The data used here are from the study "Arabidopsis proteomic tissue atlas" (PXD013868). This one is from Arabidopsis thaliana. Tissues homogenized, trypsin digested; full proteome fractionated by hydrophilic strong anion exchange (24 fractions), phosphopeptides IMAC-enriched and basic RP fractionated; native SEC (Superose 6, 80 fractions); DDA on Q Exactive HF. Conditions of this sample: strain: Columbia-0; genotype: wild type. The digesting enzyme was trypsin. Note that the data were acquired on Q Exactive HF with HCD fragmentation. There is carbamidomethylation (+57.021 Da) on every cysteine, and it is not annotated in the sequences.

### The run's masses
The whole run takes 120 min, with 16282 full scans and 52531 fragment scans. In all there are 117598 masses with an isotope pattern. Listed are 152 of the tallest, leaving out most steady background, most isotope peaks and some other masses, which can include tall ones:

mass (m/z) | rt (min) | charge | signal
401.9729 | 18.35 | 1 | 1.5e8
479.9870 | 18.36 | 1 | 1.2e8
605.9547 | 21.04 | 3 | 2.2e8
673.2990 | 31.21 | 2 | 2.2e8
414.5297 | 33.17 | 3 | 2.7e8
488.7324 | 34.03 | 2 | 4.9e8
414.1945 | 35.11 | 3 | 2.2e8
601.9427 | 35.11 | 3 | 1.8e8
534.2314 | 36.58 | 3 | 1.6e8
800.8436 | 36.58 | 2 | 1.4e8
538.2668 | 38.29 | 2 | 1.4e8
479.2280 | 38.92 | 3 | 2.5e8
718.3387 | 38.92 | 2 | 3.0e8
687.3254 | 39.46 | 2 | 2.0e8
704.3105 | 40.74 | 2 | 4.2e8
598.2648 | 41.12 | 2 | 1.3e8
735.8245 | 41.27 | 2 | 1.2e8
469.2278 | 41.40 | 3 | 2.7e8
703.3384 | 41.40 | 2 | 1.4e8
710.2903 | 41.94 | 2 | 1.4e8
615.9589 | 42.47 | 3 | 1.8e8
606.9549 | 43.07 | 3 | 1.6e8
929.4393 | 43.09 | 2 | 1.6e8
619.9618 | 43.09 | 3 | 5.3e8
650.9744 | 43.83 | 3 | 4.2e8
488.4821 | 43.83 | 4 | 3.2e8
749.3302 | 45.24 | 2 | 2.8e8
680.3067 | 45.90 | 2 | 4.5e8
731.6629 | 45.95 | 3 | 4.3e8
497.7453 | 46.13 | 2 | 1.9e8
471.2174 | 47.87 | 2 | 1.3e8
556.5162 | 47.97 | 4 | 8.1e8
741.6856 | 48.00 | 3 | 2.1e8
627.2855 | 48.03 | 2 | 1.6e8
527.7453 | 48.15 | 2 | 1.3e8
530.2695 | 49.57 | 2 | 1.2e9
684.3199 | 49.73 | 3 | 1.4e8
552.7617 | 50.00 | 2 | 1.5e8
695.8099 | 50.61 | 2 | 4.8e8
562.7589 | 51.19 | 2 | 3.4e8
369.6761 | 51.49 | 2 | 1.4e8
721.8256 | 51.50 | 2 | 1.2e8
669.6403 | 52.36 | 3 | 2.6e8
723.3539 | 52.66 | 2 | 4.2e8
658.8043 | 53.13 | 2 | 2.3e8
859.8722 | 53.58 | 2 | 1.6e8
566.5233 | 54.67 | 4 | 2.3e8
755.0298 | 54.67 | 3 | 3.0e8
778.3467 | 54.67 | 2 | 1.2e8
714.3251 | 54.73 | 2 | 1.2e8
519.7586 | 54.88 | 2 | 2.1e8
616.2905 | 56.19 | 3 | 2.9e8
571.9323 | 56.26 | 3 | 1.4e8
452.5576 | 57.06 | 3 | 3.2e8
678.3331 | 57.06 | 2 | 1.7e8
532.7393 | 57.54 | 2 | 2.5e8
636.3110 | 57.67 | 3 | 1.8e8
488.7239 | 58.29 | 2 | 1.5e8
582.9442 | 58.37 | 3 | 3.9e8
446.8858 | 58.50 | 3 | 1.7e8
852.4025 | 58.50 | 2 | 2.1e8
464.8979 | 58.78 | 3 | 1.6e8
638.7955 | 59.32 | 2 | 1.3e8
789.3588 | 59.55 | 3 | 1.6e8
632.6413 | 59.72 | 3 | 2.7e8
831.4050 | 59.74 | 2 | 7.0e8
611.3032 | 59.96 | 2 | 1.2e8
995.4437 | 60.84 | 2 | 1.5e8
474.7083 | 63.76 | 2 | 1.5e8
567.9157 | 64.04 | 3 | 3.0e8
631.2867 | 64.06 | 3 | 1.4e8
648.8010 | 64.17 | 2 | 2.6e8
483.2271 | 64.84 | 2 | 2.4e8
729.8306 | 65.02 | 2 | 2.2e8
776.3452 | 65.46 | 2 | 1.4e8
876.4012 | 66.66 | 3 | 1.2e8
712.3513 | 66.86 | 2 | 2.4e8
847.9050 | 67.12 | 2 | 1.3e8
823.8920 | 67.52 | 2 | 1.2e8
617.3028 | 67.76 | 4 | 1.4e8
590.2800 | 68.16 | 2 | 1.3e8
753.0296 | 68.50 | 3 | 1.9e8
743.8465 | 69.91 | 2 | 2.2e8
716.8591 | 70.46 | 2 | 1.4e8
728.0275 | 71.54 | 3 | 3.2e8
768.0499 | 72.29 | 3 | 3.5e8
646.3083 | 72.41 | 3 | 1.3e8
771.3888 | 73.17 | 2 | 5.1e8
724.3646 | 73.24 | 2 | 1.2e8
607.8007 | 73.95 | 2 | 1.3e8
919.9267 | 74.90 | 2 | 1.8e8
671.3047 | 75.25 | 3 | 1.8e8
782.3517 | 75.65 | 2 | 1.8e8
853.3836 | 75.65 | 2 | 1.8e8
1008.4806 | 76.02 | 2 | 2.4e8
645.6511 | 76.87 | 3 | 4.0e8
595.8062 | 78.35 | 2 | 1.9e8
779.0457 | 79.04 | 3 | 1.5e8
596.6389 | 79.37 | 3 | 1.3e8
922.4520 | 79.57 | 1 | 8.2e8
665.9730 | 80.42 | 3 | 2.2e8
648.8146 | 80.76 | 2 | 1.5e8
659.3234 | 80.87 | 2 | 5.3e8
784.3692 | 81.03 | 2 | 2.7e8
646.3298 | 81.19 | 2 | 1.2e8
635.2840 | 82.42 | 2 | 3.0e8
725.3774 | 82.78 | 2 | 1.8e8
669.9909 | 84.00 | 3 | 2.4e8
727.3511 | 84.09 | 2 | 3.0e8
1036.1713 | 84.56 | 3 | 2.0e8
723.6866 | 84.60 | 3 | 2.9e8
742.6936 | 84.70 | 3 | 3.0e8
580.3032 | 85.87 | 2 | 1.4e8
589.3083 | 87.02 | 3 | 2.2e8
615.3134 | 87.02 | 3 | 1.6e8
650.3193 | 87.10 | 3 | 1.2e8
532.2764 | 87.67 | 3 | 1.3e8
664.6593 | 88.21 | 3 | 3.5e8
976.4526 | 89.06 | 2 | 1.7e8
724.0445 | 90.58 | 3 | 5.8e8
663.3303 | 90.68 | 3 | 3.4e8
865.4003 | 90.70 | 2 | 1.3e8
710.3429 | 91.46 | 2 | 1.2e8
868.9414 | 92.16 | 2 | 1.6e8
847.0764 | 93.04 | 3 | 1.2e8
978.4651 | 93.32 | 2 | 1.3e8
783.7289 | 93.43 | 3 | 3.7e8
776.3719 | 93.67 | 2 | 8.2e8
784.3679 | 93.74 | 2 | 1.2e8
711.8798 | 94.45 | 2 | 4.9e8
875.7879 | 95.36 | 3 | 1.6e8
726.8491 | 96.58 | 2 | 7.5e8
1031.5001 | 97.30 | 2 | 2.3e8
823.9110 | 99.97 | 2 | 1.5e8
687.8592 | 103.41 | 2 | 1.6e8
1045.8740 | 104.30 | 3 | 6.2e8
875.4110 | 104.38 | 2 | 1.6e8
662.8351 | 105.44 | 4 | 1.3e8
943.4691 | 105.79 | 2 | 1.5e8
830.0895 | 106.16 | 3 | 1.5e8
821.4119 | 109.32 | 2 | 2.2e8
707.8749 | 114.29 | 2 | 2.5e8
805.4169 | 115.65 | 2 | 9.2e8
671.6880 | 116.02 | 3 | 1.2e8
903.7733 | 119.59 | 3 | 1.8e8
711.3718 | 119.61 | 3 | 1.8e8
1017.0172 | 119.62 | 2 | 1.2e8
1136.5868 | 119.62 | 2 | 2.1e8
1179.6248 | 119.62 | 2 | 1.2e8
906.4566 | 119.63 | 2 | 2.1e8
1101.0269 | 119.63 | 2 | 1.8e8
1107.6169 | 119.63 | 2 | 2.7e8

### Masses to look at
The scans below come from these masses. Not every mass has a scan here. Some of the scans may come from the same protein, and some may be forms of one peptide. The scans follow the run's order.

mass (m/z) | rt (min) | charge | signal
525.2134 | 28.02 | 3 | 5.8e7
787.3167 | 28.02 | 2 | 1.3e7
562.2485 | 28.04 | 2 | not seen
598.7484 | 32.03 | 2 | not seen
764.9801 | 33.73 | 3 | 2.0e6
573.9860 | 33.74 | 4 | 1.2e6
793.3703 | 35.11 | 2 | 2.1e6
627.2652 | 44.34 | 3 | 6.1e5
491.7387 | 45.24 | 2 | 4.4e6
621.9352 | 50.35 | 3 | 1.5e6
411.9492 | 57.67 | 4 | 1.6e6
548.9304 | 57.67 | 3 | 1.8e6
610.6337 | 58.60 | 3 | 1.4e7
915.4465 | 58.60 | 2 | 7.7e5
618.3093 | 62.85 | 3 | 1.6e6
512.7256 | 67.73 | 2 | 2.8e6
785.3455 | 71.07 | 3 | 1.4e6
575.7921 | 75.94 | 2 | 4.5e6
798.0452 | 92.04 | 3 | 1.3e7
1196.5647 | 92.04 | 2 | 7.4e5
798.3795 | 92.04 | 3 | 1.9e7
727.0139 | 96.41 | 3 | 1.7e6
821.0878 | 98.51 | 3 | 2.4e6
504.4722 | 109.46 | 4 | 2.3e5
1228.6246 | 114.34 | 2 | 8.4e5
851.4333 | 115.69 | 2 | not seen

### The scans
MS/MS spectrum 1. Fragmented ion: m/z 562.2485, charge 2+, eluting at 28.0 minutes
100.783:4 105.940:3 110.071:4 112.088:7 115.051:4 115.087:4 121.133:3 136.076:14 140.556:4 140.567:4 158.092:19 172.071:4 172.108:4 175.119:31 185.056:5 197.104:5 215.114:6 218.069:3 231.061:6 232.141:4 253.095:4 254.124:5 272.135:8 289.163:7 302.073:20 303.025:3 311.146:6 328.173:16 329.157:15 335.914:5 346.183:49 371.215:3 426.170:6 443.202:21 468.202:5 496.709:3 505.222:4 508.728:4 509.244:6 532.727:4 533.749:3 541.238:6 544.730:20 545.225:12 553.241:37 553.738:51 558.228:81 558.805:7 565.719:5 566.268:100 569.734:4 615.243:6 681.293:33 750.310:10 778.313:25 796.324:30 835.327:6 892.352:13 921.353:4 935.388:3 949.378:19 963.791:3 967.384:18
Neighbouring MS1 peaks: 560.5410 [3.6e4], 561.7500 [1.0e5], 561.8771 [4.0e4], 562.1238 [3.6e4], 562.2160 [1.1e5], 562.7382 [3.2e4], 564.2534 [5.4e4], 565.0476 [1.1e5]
Peak labels: y1 +R 175.119, y2 +G 232.141, y3 +G 289.163, y4 +G 346.183, y5 +Y 509.244, y6 +G 566.268, y7 +D 681.293, y8 +D 796.324, y10++ +GR 505.222, b2 +GG 115.051, b3 +G 172.071, b4 +R 328.173, b5 +D 443.202, b6 +D 558.228, b7 +G 615.243, b8 +Y 778.313, b9 +G 835.327, b10 +G 892.352, b11 +G 949.378, y1-NH3 158.092, y2-NH3 215.114, y3-NH3 272.135, y4-NH3 329.157, y9-NH3 935.388, y9-NH3++ 468.202, y10-NH3++ 496.709, b4-NH3 311.146, b5-NH3 426.170, parent-H2O++ 553.241, parent-NH3++ 553.738, internal-DD 231.061, R-NH3 immonium 112.088, Y immonium 136.076
Best candidate: GGGRDDGYGGGR
Estimated probability: 0.99
Protein: DNA/RNA-binding protein Alba-like domain-containing protein (AXX17_At3g06940, A0A178V8F0)

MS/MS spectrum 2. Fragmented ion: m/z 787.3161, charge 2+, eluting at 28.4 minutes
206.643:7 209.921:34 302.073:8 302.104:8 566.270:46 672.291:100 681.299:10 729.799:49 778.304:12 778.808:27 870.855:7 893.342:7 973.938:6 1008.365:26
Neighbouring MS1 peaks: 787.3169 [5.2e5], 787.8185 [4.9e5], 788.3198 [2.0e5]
Relative to scan 1, this peptide measures about 450.14 Da heavier. Recurring here: scan 1's y6 and y7. Shifted by that mass: that scan's b4 to 778.304 (b8 here), b5 to 893.342 (b9 here), b6 to 1008.365 (b10 here).
Peak labels: y6 566.270, y7 +D 681.299, y14++ 672.291, y15++ +D 729.799, b8 778.304, b9 +D 893.342, b10 +D 1008.365, parent-NH3++ 778.808
Best candidate: DDGYGGGRDDGYGGGR
Estimated probability: 0.90
Protein: DNA/RNA-binding protein Alba-like domain-containing protein (AXX17_At3g06940, A0A178V8F0)

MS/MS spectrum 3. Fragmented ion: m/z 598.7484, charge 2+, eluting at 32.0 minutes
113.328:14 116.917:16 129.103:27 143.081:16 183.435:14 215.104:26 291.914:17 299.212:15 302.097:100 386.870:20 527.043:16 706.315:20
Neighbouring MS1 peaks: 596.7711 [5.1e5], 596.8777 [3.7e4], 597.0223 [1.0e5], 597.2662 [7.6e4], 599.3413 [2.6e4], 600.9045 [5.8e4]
Peak labels: y5 706.315, b2 +VD 215.104
Best candidate: VDEM(+15.99)EEICR
Estimated probability: 0.90
Protein: hypothetical protein (At4g23530, A0A178V5E1)

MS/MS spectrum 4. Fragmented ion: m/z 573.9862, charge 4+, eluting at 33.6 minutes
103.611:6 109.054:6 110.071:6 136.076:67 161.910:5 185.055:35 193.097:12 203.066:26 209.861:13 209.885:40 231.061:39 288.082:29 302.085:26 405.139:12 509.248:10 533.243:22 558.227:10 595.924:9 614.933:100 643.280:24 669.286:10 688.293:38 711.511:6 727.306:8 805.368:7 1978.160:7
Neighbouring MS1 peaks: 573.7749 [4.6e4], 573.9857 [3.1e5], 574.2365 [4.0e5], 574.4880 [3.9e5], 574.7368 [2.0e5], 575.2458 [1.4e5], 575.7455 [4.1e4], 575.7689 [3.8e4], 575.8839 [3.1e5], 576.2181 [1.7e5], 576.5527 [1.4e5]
Peak labels: y5 509.248, y11++ 533.243, y13++ +GY 643.280, y18+++ 595.924, y19+++ +G 614.933, y20+++ +Y 669.286, y21+++ +G 688.293, b2 +DD 231.061, b3 +G 288.082, a2 203.066, Y immonium 136.076
Best candidate: DDGYGGGRDDGYGGGRNDGYGGR
Estimated probability: 0.90
Protein: DNA/RNA-binding protein Alba-like domain-containing protein (AXX17_At3g06940, A0A178V8F0)

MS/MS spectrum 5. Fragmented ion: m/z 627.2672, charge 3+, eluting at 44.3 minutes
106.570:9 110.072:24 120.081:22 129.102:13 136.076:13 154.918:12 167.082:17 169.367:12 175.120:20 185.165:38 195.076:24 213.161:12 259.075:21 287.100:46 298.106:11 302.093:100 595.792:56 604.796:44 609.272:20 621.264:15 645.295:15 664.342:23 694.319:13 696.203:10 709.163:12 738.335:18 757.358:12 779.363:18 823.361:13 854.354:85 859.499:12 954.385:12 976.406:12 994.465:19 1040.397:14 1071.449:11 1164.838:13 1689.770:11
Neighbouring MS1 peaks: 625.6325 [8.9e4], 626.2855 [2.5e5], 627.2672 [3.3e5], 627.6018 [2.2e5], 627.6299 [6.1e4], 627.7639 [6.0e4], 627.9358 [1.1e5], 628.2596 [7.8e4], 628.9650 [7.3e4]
Peak labels: y1 +R 175.120, y6 664.342, y7 +D 779.363, y9 +SQ 994.465, y12++ +TGH 645.295, y14++ +GE 738.335, b2-NH3 259.075, parent-H2O+++ 621.264, H immonium 110.072, F immonium 120.081
Best candidate: QM(+15.99)EGETGHSQDGGDLFR
Estimated probability: 0.90
Protein: MAP3K epsilon protein kinase 2 (MAP3KE2, Q9SFB6)

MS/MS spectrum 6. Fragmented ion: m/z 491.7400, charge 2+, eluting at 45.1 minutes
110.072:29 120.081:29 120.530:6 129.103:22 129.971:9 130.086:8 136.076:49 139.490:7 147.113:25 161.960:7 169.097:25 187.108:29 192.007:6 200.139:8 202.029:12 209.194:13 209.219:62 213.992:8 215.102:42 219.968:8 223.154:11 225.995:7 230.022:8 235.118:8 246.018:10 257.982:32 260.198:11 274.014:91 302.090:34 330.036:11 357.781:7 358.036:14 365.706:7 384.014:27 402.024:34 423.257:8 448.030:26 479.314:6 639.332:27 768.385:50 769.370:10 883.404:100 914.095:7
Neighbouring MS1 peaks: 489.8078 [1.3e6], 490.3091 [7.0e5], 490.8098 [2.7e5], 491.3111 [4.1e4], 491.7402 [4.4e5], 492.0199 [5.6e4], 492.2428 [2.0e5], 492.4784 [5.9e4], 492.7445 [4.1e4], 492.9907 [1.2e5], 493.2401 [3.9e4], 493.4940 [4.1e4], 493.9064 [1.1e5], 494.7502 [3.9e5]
Peak labels: y1 +K 147.113, y2 +L 260.198, y3 +Y 423.257, y5 +SE 639.332, y6 +E 768.385, y7 +D 883.404, b2 +VD 215.102, y1-H2O 129.103, y1-NH3 130.086, a2 187.108, Y immonium 136.076
Best candidate: VDESEYLK
Estimated probability: 0.99
Protein: Chorismate mutase 3, chloroplastic (CM3, Q9C544)

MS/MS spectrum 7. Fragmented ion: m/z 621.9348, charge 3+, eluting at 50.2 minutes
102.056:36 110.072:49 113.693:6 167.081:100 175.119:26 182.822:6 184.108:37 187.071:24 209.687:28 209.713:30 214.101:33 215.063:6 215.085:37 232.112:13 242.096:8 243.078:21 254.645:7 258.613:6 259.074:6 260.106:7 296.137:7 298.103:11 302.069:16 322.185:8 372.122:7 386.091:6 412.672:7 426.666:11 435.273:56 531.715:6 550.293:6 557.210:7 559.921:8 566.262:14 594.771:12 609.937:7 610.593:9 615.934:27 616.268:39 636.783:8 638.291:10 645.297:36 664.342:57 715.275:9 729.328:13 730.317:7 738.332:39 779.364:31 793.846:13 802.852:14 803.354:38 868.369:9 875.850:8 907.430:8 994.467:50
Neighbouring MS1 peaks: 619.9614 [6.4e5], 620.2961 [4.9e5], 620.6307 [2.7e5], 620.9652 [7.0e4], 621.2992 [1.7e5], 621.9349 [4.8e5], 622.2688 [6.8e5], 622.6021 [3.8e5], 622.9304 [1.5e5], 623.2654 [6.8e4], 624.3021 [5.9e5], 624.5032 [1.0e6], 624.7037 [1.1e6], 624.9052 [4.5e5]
Against scan 5, this peptide measures about 16.00 Da lighter. Recurring here: that scan's y1, y6, y7, y9, y12++ and y14++.
Peak labels: y1 +R 175.119, y2 +F 322.185, y3 +L 435.273, y4 +D 550.293, y6 +GG 664.342, y7 +D 779.364, y8 +Q 907.430, y9 +S 994.467, y10++ +H 566.262, y11++ +G 594.771, y12++ +T 645.297, y14++ +GE 738.332, y15++ +E 802.852, y16++ +M 868.369, b2 +QM 260.106, b14++ 715.275, y12-NH3++ 636.783, y14-H2O++ 729.328, y15-H2O++ 793.846, b2-H2O 242.096, b2-NH3 243.078, b3-NH3 372.122, b5-H2O 557.210, b8-H2O++ 426.666, a2 232.112, parent-H2O+++ 615.934, parent-NH3+++ 616.268, internal-EG 187.071, internal-TGH 296.137, E immonium 102.056, H immonium 110.072
Best candidate: QMEGETGHSQDGGDLFR
Estimated probability: 0.99
Protein: MAP3K epsilon protein kinase 2 (MAP3KE2, Q9SFB6)

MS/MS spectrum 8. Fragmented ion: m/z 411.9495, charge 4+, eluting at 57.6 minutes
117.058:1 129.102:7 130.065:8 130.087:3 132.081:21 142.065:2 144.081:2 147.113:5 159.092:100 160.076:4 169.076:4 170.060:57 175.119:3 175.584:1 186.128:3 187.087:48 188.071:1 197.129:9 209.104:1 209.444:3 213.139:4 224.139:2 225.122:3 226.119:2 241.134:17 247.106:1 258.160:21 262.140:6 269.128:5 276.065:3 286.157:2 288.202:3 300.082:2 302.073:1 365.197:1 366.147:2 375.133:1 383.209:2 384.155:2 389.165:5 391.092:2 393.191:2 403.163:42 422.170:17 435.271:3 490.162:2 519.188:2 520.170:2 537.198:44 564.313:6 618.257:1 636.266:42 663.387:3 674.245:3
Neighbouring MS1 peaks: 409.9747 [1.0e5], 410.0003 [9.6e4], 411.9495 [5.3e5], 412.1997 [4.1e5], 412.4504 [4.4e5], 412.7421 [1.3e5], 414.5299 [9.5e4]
Peak labels: y1 +R 175.119, y2 +L 288.202, y3 +F 435.271, y4 +E 564.313, y5 +V 663.387, W immonium 159.092
Best candidate: WAHDDDNKVEFLR
Estimated probability: 0.90
Protein: Glycosyl transferase family 1 domain-containing protein (At3g15940, A0A654F7L8)

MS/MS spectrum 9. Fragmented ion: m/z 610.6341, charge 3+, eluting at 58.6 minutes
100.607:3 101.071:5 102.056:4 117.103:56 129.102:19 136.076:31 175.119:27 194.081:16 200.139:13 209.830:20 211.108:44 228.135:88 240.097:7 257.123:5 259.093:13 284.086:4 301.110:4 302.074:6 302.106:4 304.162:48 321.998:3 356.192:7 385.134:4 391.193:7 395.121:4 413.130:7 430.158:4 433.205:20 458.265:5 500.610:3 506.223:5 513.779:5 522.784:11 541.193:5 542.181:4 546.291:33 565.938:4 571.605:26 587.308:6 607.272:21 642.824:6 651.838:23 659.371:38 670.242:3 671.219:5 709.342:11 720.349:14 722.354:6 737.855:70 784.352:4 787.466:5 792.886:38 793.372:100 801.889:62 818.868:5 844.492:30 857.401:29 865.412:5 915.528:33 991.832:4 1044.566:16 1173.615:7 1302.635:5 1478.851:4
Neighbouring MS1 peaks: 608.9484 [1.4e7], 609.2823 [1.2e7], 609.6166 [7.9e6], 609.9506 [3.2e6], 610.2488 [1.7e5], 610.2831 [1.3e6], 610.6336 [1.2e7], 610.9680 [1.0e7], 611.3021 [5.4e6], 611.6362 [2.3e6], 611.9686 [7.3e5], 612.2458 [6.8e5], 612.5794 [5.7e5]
Peak labels: y1 +R 175.119, y2 +E 304.162, y3 +E 433.205, y4 +L 546.291, y5 +L 659.371, y6 +K 787.466, y7 +G 844.492, y8 +A 915.528, y8++ 458.265, y9 +E 1044.566, y9++ 522.784, y10 +E 1173.615, y10++ 587.308, y11 +E 1302.635, y11++ 651.838, y12++ +D 709.342, y13++ +G 737.855, y14++ +Q 801.889, b2 +VQ 228.135, b3 +Q 356.192, y9-H2O++ 513.779, y11-H2O++ 642.824, y14-H2O++ 792.886, y14-NH3++ 793.372, y15-NH3++ 857.401, b2-NH3 211.108, a2 200.139, internal-QQ 257.123, internal-EE 259.093, internal-QGDE 430.158, Q immonium 101.071, E immonium 102.056
Best candidate: VQQGDEEEAGKLLEER
Estimated probability: 0.99
Protein: Probable sugar phosphate/phosphate translocator At4g32390 (At4g32390, Q9SUV2)

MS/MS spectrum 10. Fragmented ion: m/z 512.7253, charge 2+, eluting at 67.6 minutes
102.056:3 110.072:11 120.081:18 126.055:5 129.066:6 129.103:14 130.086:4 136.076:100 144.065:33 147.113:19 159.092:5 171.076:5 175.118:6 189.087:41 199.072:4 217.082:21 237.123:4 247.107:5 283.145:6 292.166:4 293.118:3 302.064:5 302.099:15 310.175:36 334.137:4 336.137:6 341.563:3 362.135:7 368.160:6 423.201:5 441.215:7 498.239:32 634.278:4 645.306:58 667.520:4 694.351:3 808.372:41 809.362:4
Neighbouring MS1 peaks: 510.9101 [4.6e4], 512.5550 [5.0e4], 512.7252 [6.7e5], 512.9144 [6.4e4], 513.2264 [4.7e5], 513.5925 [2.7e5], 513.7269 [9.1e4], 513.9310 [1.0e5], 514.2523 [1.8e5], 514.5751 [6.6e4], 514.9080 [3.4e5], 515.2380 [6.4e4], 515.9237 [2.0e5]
Peak labels: y1 +K 147.113, y2 +Y 310.175, y3 +M 441.215, y4 +G 498.239, y5 +F 645.306, y6 +Y 808.372, b2 +DT 217.082, y1-H2O 129.103, y1-NH3 130.086, y2-H2O 292.166, b2-H2O 199.072, b3-H2O 362.135, a2 189.087, internal-FGM 336.137, internal-YFG 368.160, F immonium 120.081, Y immonium 136.076
Best candidate: DTYFGMYK
Estimated probability: 0.99
Protein: Glycosyltransferase-like KOBITO 1 (ELD1, Q9C9Z9)

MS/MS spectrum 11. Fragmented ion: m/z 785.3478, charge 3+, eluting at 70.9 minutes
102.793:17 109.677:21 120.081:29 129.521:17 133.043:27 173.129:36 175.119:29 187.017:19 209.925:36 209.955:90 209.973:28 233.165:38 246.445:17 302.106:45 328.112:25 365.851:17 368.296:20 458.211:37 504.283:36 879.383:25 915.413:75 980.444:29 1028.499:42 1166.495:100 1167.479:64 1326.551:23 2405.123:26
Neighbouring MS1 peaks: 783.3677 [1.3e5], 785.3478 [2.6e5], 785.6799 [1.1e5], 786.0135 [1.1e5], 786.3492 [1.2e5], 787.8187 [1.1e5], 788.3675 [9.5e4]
Peak labels: y1 +R 175.119, y4 +SLE 504.283, y7 +DEM 879.383, y8 +T 980.444, y10 +GE 1166.495, y11 +C 1326.551, b8 915.413, b8++ 458.211, b9 +L 1028.499, F immonium 120.081, C(cam) immonium 133.043
Best candidate: ICHFGTAQLCGETDEMSLER
Estimated probability: 0.90
Protein: hypothetical protein (AT9943_LOCUS13849, A0A7G2EUR2)

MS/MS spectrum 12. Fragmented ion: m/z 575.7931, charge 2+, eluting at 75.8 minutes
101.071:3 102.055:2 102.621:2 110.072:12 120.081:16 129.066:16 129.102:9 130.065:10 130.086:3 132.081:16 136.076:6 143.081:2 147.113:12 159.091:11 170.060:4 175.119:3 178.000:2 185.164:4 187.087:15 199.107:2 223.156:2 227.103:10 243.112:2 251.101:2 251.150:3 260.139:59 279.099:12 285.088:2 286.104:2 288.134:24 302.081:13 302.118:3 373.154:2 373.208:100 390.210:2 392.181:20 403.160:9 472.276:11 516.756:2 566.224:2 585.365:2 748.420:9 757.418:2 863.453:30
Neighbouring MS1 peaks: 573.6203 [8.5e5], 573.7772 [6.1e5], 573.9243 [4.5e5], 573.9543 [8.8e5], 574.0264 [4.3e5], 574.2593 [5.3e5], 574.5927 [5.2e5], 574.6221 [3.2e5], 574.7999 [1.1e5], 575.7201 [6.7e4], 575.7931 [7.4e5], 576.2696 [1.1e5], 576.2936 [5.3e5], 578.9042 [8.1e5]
Peak labels: y1 +K 147.113, y3 +PE 373.208, y4 +V 472.276, y5 +L 585.365, y6 +Y 748.420, y7 +D 863.453, b2 +TW 288.134, b3 +D 403.160, b4 +Y 566.224, y1-H2O 129.102, y1-NH3 130.086, y8-NH3++ 516.756, a2 260.139, internal-PE-CO 199.107, internal-PE 227.103, internal-DY-CO 251.101, internal-DY 279.099, internal-DYL 392.181, E immonium 102.055, Y immonium 136.076, W immonium 159.091
Best candidate: TWDYLVPEK
Estimated probability: 0.99
Protein: Phospholipid-transporting ATPase 3 (ALA3, Q9XIE6)

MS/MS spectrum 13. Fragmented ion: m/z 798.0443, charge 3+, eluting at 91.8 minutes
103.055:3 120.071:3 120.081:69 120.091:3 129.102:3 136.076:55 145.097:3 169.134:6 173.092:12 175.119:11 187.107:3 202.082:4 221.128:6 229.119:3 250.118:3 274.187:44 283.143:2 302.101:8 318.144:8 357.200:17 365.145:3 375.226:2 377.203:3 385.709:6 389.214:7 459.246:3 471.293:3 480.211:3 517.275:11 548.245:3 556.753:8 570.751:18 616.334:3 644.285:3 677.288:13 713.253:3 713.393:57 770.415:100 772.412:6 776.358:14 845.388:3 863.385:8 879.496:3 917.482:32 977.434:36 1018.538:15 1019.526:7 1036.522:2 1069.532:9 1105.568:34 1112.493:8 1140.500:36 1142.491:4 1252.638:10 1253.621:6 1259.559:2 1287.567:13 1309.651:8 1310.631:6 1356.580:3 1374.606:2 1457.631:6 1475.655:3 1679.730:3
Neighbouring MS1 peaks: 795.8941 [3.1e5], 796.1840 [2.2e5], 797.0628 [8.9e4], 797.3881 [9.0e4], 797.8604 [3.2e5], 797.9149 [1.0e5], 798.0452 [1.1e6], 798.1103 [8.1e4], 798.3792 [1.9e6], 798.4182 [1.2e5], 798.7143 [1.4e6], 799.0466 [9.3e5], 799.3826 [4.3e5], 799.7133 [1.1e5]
Peak labels: y1 +R 175.119, y2 +V 274.187, y3 +D 389.214, y4 +Q 517.275, y5 +V 616.334, y6 +P 713.393, y6++ 357.200, y7 +G 770.415, y7++ 385.709, y8 +F 917.482, y8++ 459.246, y9 +T 1018.538, y10 +S 1105.568, y11 +F 1252.638, b5 677.288, b6 +V 776.358, b7 +S 863.385, b8 +N 977.434, b9 +Y 1140.500, b9++ 570.751, b10 +F 1287.567, b10++ 644.285, b11 +S 1374.606, b12 +T 1475.655, b14 +FG 1679.730, y7-NH3++ 377.203, b7-H2O 845.388, b8-H2O++ 480.211, b11-H2O 1356.580, b12-H2O 1457.631, a9 1112.493, internal-VS 187.107, internal-SN 202.082, internal-SNY 365.145, F immonium 120.081, Y immonium 136.076
Best candidate: FREEDVSNYFSTFGPVQDVR
Estimated probability: 0.99
Protein: Zinc finger CCCH domain-containing protein 46 (At3g51950, Q9SV09)

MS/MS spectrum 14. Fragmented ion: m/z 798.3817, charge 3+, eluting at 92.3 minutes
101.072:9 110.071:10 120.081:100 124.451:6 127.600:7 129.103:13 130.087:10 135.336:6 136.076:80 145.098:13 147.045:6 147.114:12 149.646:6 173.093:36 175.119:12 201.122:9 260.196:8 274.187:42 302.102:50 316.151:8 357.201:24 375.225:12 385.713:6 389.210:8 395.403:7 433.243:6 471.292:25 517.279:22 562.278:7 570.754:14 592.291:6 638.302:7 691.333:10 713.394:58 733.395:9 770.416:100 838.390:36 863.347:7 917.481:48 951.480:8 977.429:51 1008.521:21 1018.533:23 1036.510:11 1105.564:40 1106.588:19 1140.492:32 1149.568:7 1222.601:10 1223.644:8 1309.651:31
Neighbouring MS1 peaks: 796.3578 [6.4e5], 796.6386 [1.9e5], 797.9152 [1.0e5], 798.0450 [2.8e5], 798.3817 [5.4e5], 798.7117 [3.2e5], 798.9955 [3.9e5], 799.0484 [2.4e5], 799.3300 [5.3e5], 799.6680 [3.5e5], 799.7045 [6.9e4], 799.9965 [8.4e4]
Peak labels: y1 +R 175.119, y2 +V 274.187, y3 +D 389.210, y4 +Q 517.279, y6 +PV 713.394, y6++ 357.201, y7 +G 770.416, y7++ 385.713, y8 +F 917.481, y9 +T 1018.533, y10 +S 1105.564, b8 977.429, b9 +Y 1140.492, b9++ 570.754, Q immonium 101.072, F immonium 120.081, Y immonium 136.076
Best candidate: FREEDVSNYFSTFGPVQDVR at M+1
Estimated probability: 0.99
Protein: Zinc finger CCCH domain-containing protein 46 (At3g51950, Q9SV09)

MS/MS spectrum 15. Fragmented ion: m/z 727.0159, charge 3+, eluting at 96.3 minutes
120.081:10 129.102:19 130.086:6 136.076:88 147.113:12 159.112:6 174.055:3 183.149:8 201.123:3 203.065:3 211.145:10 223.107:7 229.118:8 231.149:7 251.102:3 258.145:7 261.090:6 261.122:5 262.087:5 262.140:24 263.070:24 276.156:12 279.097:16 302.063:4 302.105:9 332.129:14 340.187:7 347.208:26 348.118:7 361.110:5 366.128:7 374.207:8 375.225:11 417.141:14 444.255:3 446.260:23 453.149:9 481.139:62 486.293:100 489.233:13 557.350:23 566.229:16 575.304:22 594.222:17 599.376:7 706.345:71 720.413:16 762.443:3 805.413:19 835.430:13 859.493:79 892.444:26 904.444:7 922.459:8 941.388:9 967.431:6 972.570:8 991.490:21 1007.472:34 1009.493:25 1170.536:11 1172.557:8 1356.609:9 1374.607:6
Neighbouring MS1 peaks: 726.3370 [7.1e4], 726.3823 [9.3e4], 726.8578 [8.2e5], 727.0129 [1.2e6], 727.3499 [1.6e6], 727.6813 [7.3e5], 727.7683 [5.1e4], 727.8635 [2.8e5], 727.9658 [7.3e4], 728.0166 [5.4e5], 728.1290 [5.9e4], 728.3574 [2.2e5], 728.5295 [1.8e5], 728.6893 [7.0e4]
Peak labels: y1 +K 147.113, y2 +D 262.140, y3 +I 375.225, y4 +A 446.260, y5 +E 575.304, y6 +M 706.345, y7 +V 805.413, y8 +S 892.444, y9 +D 1007.472, y10 +Y 1170.536, b3 +KAF 347.208, b5 +PL 557.350, b6 +Y 720.413, b7 +D 835.430, b8 +S 922.459, b9 +S 1009.493, b10 +Y 1172.557, y1-H2O 129.102, y1-NH3 130.086, b9-H2O 991.490, b12-H2O 1356.609, internal-PL-CO 183.149, internal-ID-CO 201.123, internal-DS 203.065, internal-PL 211.145, internal-SY-CO 223.107, internal-ID 229.118, internal-SY 251.102, internal-ME 261.090, internal-YD 279.097, internal-MEA 332.129, internal-YDS-H2O 348.118, internal-YDS 366.128, internal-PLY 374.207, internal-PLYD 489.233, F immonium 120.081, Y immonium 136.076
Best candidate: KAFPLYDSSYDSVMEAIDK
Estimated probability: 0.99
Protein: Protoporphyrinogen oxidase 2, chloroplastic/mitochondrial (PPOX2, Q8S9J1)

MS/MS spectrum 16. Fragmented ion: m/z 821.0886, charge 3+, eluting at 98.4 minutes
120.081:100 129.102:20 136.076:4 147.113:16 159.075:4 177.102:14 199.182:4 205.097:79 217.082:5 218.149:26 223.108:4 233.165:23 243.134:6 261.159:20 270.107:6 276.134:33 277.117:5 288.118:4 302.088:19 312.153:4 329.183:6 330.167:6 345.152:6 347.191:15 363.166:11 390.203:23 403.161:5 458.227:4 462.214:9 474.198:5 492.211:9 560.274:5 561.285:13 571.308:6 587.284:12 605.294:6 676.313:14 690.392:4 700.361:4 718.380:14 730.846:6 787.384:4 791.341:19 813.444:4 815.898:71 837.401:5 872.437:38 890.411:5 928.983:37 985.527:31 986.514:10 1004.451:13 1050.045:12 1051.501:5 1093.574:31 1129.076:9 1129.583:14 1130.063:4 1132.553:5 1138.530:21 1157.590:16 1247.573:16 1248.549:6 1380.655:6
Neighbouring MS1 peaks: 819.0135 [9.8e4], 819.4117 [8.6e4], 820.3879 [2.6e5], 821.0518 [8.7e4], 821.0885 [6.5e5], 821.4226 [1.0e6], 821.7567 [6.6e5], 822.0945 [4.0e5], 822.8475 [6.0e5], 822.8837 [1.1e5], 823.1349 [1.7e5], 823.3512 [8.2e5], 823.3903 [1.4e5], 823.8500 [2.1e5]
Peak labels: y1 +K 147.113, y2 +A 218.149, y3 +E 347.191, y4 +D 462.214, y5 +V 561.285, y6 +D 676.313, y7 +D 791.341, y8 +V 890.411, y9 +N 1004.451, y10 +K 1132.553, y11 +D 1247.573, y13++ +NV 730.846, y14++ +L 787.384, y15++ +G 815.898, y16++ +L 872.437, y17++ +L 928.983, y18++ +L 985.527, y19++ +E 1050.045, y21++ +AS 1129.076, y22++ +G 1157.590, b2 +FG 205.097, b3 +A 276.134, b4 +S 363.166, b5 +E 492.211, b6 +L 605.294, b7 +L 718.380, y1-H2O 129.102, y3-H2O 329.183, y3-NH3 330.167, b4-H2O 345.152, b5-H2O 474.198, b6-H2O 587.284, b7-H2O 700.361, b8-H2O 813.444, a2 177.102, internal-AS 159.075, internal-SE 217.082, internal-EL 243.134, internal-ASE-H2O 270.107, internal-ASE 288.118, F immonium 120.081, y21++ isotope 1129.583
Best candidate: FGASELLLGLNVDKNVDDVDEAK
Estimated probability: 0.99
Protein: phosphoglucomutase (alpha-D-glucose-1,6-bisphosphate-dependent) (AT9943_LOCUS2029, A0A7G2DSK9)
Probably co-isolated: IFEISDVVM(+15.99)LDESK, charge 2, m/z 820.91; its peaks: b2 261.159, b3 390.203, y7 837.401, y9 1051.501, y10 1138.530, y12 1380.655

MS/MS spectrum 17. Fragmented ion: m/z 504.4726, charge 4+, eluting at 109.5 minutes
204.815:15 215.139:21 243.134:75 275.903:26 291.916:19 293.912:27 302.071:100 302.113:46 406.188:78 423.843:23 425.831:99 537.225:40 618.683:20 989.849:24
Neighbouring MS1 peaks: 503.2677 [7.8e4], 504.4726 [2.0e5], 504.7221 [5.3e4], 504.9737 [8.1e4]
Peak labels: nothing assigned
Best candidate: no peptide assigned

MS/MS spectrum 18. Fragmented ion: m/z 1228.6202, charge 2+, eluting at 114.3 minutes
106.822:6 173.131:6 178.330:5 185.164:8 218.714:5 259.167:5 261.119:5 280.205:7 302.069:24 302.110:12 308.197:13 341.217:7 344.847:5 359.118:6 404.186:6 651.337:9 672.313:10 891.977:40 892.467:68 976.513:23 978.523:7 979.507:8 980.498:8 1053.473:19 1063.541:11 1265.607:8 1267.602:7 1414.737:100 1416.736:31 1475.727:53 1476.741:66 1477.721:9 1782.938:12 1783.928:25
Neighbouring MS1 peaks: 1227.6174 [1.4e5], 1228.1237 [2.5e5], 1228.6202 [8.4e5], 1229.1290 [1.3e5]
Peak labels: y5 651.337, y8 +PDI 976.513, y9 +S 1063.541, y13 1475.727, y16 +PPI 1782.938, y16++ 891.977, b3 +IVQ 341.217, b6 +DDT 672.313, b9 +PPI 979.507, a2 185.164, internal-PPI 308.197, internal-QDD 359.118, y13 isotope 1476.741, y16 isotope 1783.928
Best candidate: IVQDDTPPIPDSLSPDITDFLR at M+2
Estimated probability: 0.90
Protein: MAP3K epsilon protein kinase 2 (MAP3KE2, Q9SFB6)

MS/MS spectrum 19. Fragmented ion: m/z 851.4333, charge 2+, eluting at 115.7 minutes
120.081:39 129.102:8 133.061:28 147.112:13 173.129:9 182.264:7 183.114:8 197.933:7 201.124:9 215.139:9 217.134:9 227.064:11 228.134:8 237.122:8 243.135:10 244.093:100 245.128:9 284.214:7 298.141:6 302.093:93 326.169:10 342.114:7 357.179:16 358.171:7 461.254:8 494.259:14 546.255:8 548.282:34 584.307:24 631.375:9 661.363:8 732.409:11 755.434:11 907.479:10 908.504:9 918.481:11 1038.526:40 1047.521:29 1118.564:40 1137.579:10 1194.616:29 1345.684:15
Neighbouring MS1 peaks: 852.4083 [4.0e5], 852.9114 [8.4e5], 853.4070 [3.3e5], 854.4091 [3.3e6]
Peak labels: y1 +K 147.112, y3 +WQ 461.254, y4 +S 548.282, y5 +L 661.363, y6 +A 732.409, y7 +W 918.481, y8 +E 1047.521, y9 +A 1118.564, y11 +NL 1345.684, b2 +DQ 244.093, b3 +I 357.179, b5 +NL 584.307, y1-H2O 129.102, b2-NH3 227.064, b10-NH3 1137.579, internal-LS-CO 173.129, internal-LS-H2O 183.114, internal-LS 201.124, internal-IN 228.134
Best candidate: DQINLAEWALSWQK
Estimated probability: 0.99
Protein: Probable receptor-like protein kinase At1g30570 (At1g30570, Q9SA72)

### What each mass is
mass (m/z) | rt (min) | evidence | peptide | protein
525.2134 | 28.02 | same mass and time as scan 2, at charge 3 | DDGYGGGRDDGYGGGR | DNA/RNA-binding protein Alba-like domain-containing protein (A0A178V8F0)
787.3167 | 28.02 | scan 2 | DDGYGGGRDDGYGGGR | DNA/RNA-binding protein Alba-like domain-containing protein (A0A178V8F0)
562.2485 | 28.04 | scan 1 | GGGRDDGYGGGR | DNA/RNA-binding protein Alba-like domain-containing protein (A0A178V8F0)
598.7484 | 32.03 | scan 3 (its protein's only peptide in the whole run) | VDEM(+15.99)EEICR | hypothetical protein (A0A178V5E1) (rests on one peptide)
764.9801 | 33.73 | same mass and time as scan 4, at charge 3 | DDGYGGGRDDGYGGGRNDGYGGR | DNA/RNA-binding protein Alba-like domain-containing protein (A0A178V8F0)
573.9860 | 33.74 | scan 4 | DDGYGGGRDDGYGGGRNDGYGGR | DNA/RNA-binding protein Alba-like domain-containing protein (A0A178V8F0)
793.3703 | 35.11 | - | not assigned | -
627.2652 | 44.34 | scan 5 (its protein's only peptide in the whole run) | QM(+15.99)EGETGHSQDGGDLFR | MAP3KE2 (rests on one peptide)
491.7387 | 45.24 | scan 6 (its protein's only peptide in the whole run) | VDESEYLK | CM3 (rests on one peptide)
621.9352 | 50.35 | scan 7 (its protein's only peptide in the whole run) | QMEGETGHSQDGGDLFR | MAP3KE2 (rests on one peptide)
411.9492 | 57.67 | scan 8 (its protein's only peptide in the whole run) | WAHDDDNKVEFLR | Glycosyl transferase family 1 domain-containing protein (A0A654F7L8) (rests on one peptide)
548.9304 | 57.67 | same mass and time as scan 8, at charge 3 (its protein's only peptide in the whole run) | WAHDDDNKVEFLR | Glycosyl transferase family 1 domain-containing protein (A0A654F7L8) (rests on one peptide)
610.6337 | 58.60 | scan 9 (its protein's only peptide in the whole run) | VQQGDEEEAGKLLEER | At4g32390 (rests on one peptide)
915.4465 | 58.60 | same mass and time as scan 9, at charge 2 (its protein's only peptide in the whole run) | VQQGDEEEAGKLLEER | At4g32390 (rests on one peptide)
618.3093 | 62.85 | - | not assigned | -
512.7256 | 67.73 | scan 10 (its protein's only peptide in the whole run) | DTYFGMYK | ELD1 (rests on one peptide)
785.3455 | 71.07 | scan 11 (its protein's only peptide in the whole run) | ICHFGTAQLCGETDEMSLER | hypothetical protein (A0A7G2EUR2) (rests on one peptide)
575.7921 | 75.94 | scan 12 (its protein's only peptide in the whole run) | TWDYLVPEK | ALA3 (rests on one peptide)
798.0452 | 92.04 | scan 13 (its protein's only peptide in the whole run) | FREEDVSNYFSTFGPVQDVR | At3g51950 (rests on one peptide)
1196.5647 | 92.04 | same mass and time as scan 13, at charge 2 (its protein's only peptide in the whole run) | FREEDVSNYFSTFGPVQDVR | At3g51950 (rests on one peptide)
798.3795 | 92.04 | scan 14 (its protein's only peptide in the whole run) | FREEDVSNYFSTFGPVQDVR at M+1 | At3g51950 (rests on one peptide)
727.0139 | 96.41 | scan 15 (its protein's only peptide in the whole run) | KAFPLYDSSYDSVMEAIDK | PPOX2 (rests on one peptide)
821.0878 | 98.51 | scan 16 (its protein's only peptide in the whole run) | FGASELLLGLNVDKNVDDVDEAK | phosphoglucomutase (alpha-D-glucose-1,6-bisphosphate-dependent) (A0A7G2DSK9) (rests on one peptide)
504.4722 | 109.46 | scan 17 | not assigned | -
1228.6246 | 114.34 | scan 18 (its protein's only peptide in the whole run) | IVQDDTPPIPDSLSPDITDFLR at M+2 | MAP3KE2 (rests on one peptide)
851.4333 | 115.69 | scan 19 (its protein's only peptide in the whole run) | DQINLAEWALSWQK | At1g30570 (rests on one peptide)

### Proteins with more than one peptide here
- Scans 1, 2 and 4: 3 peptides of DNA/RNA-binding protein Alba-like domain-containing protein (AXX17_At3g06940, A0A178V8F0). These scans cover residues 300-326 of its 453 residues.
- Scans 5, 7 and 18: 2 peptides of MAP3K epsilon protein kinase 2 (MAP3KE2, Q9SFB6). These scans cover residues 231-252 and 530-546 of its 1367 residues.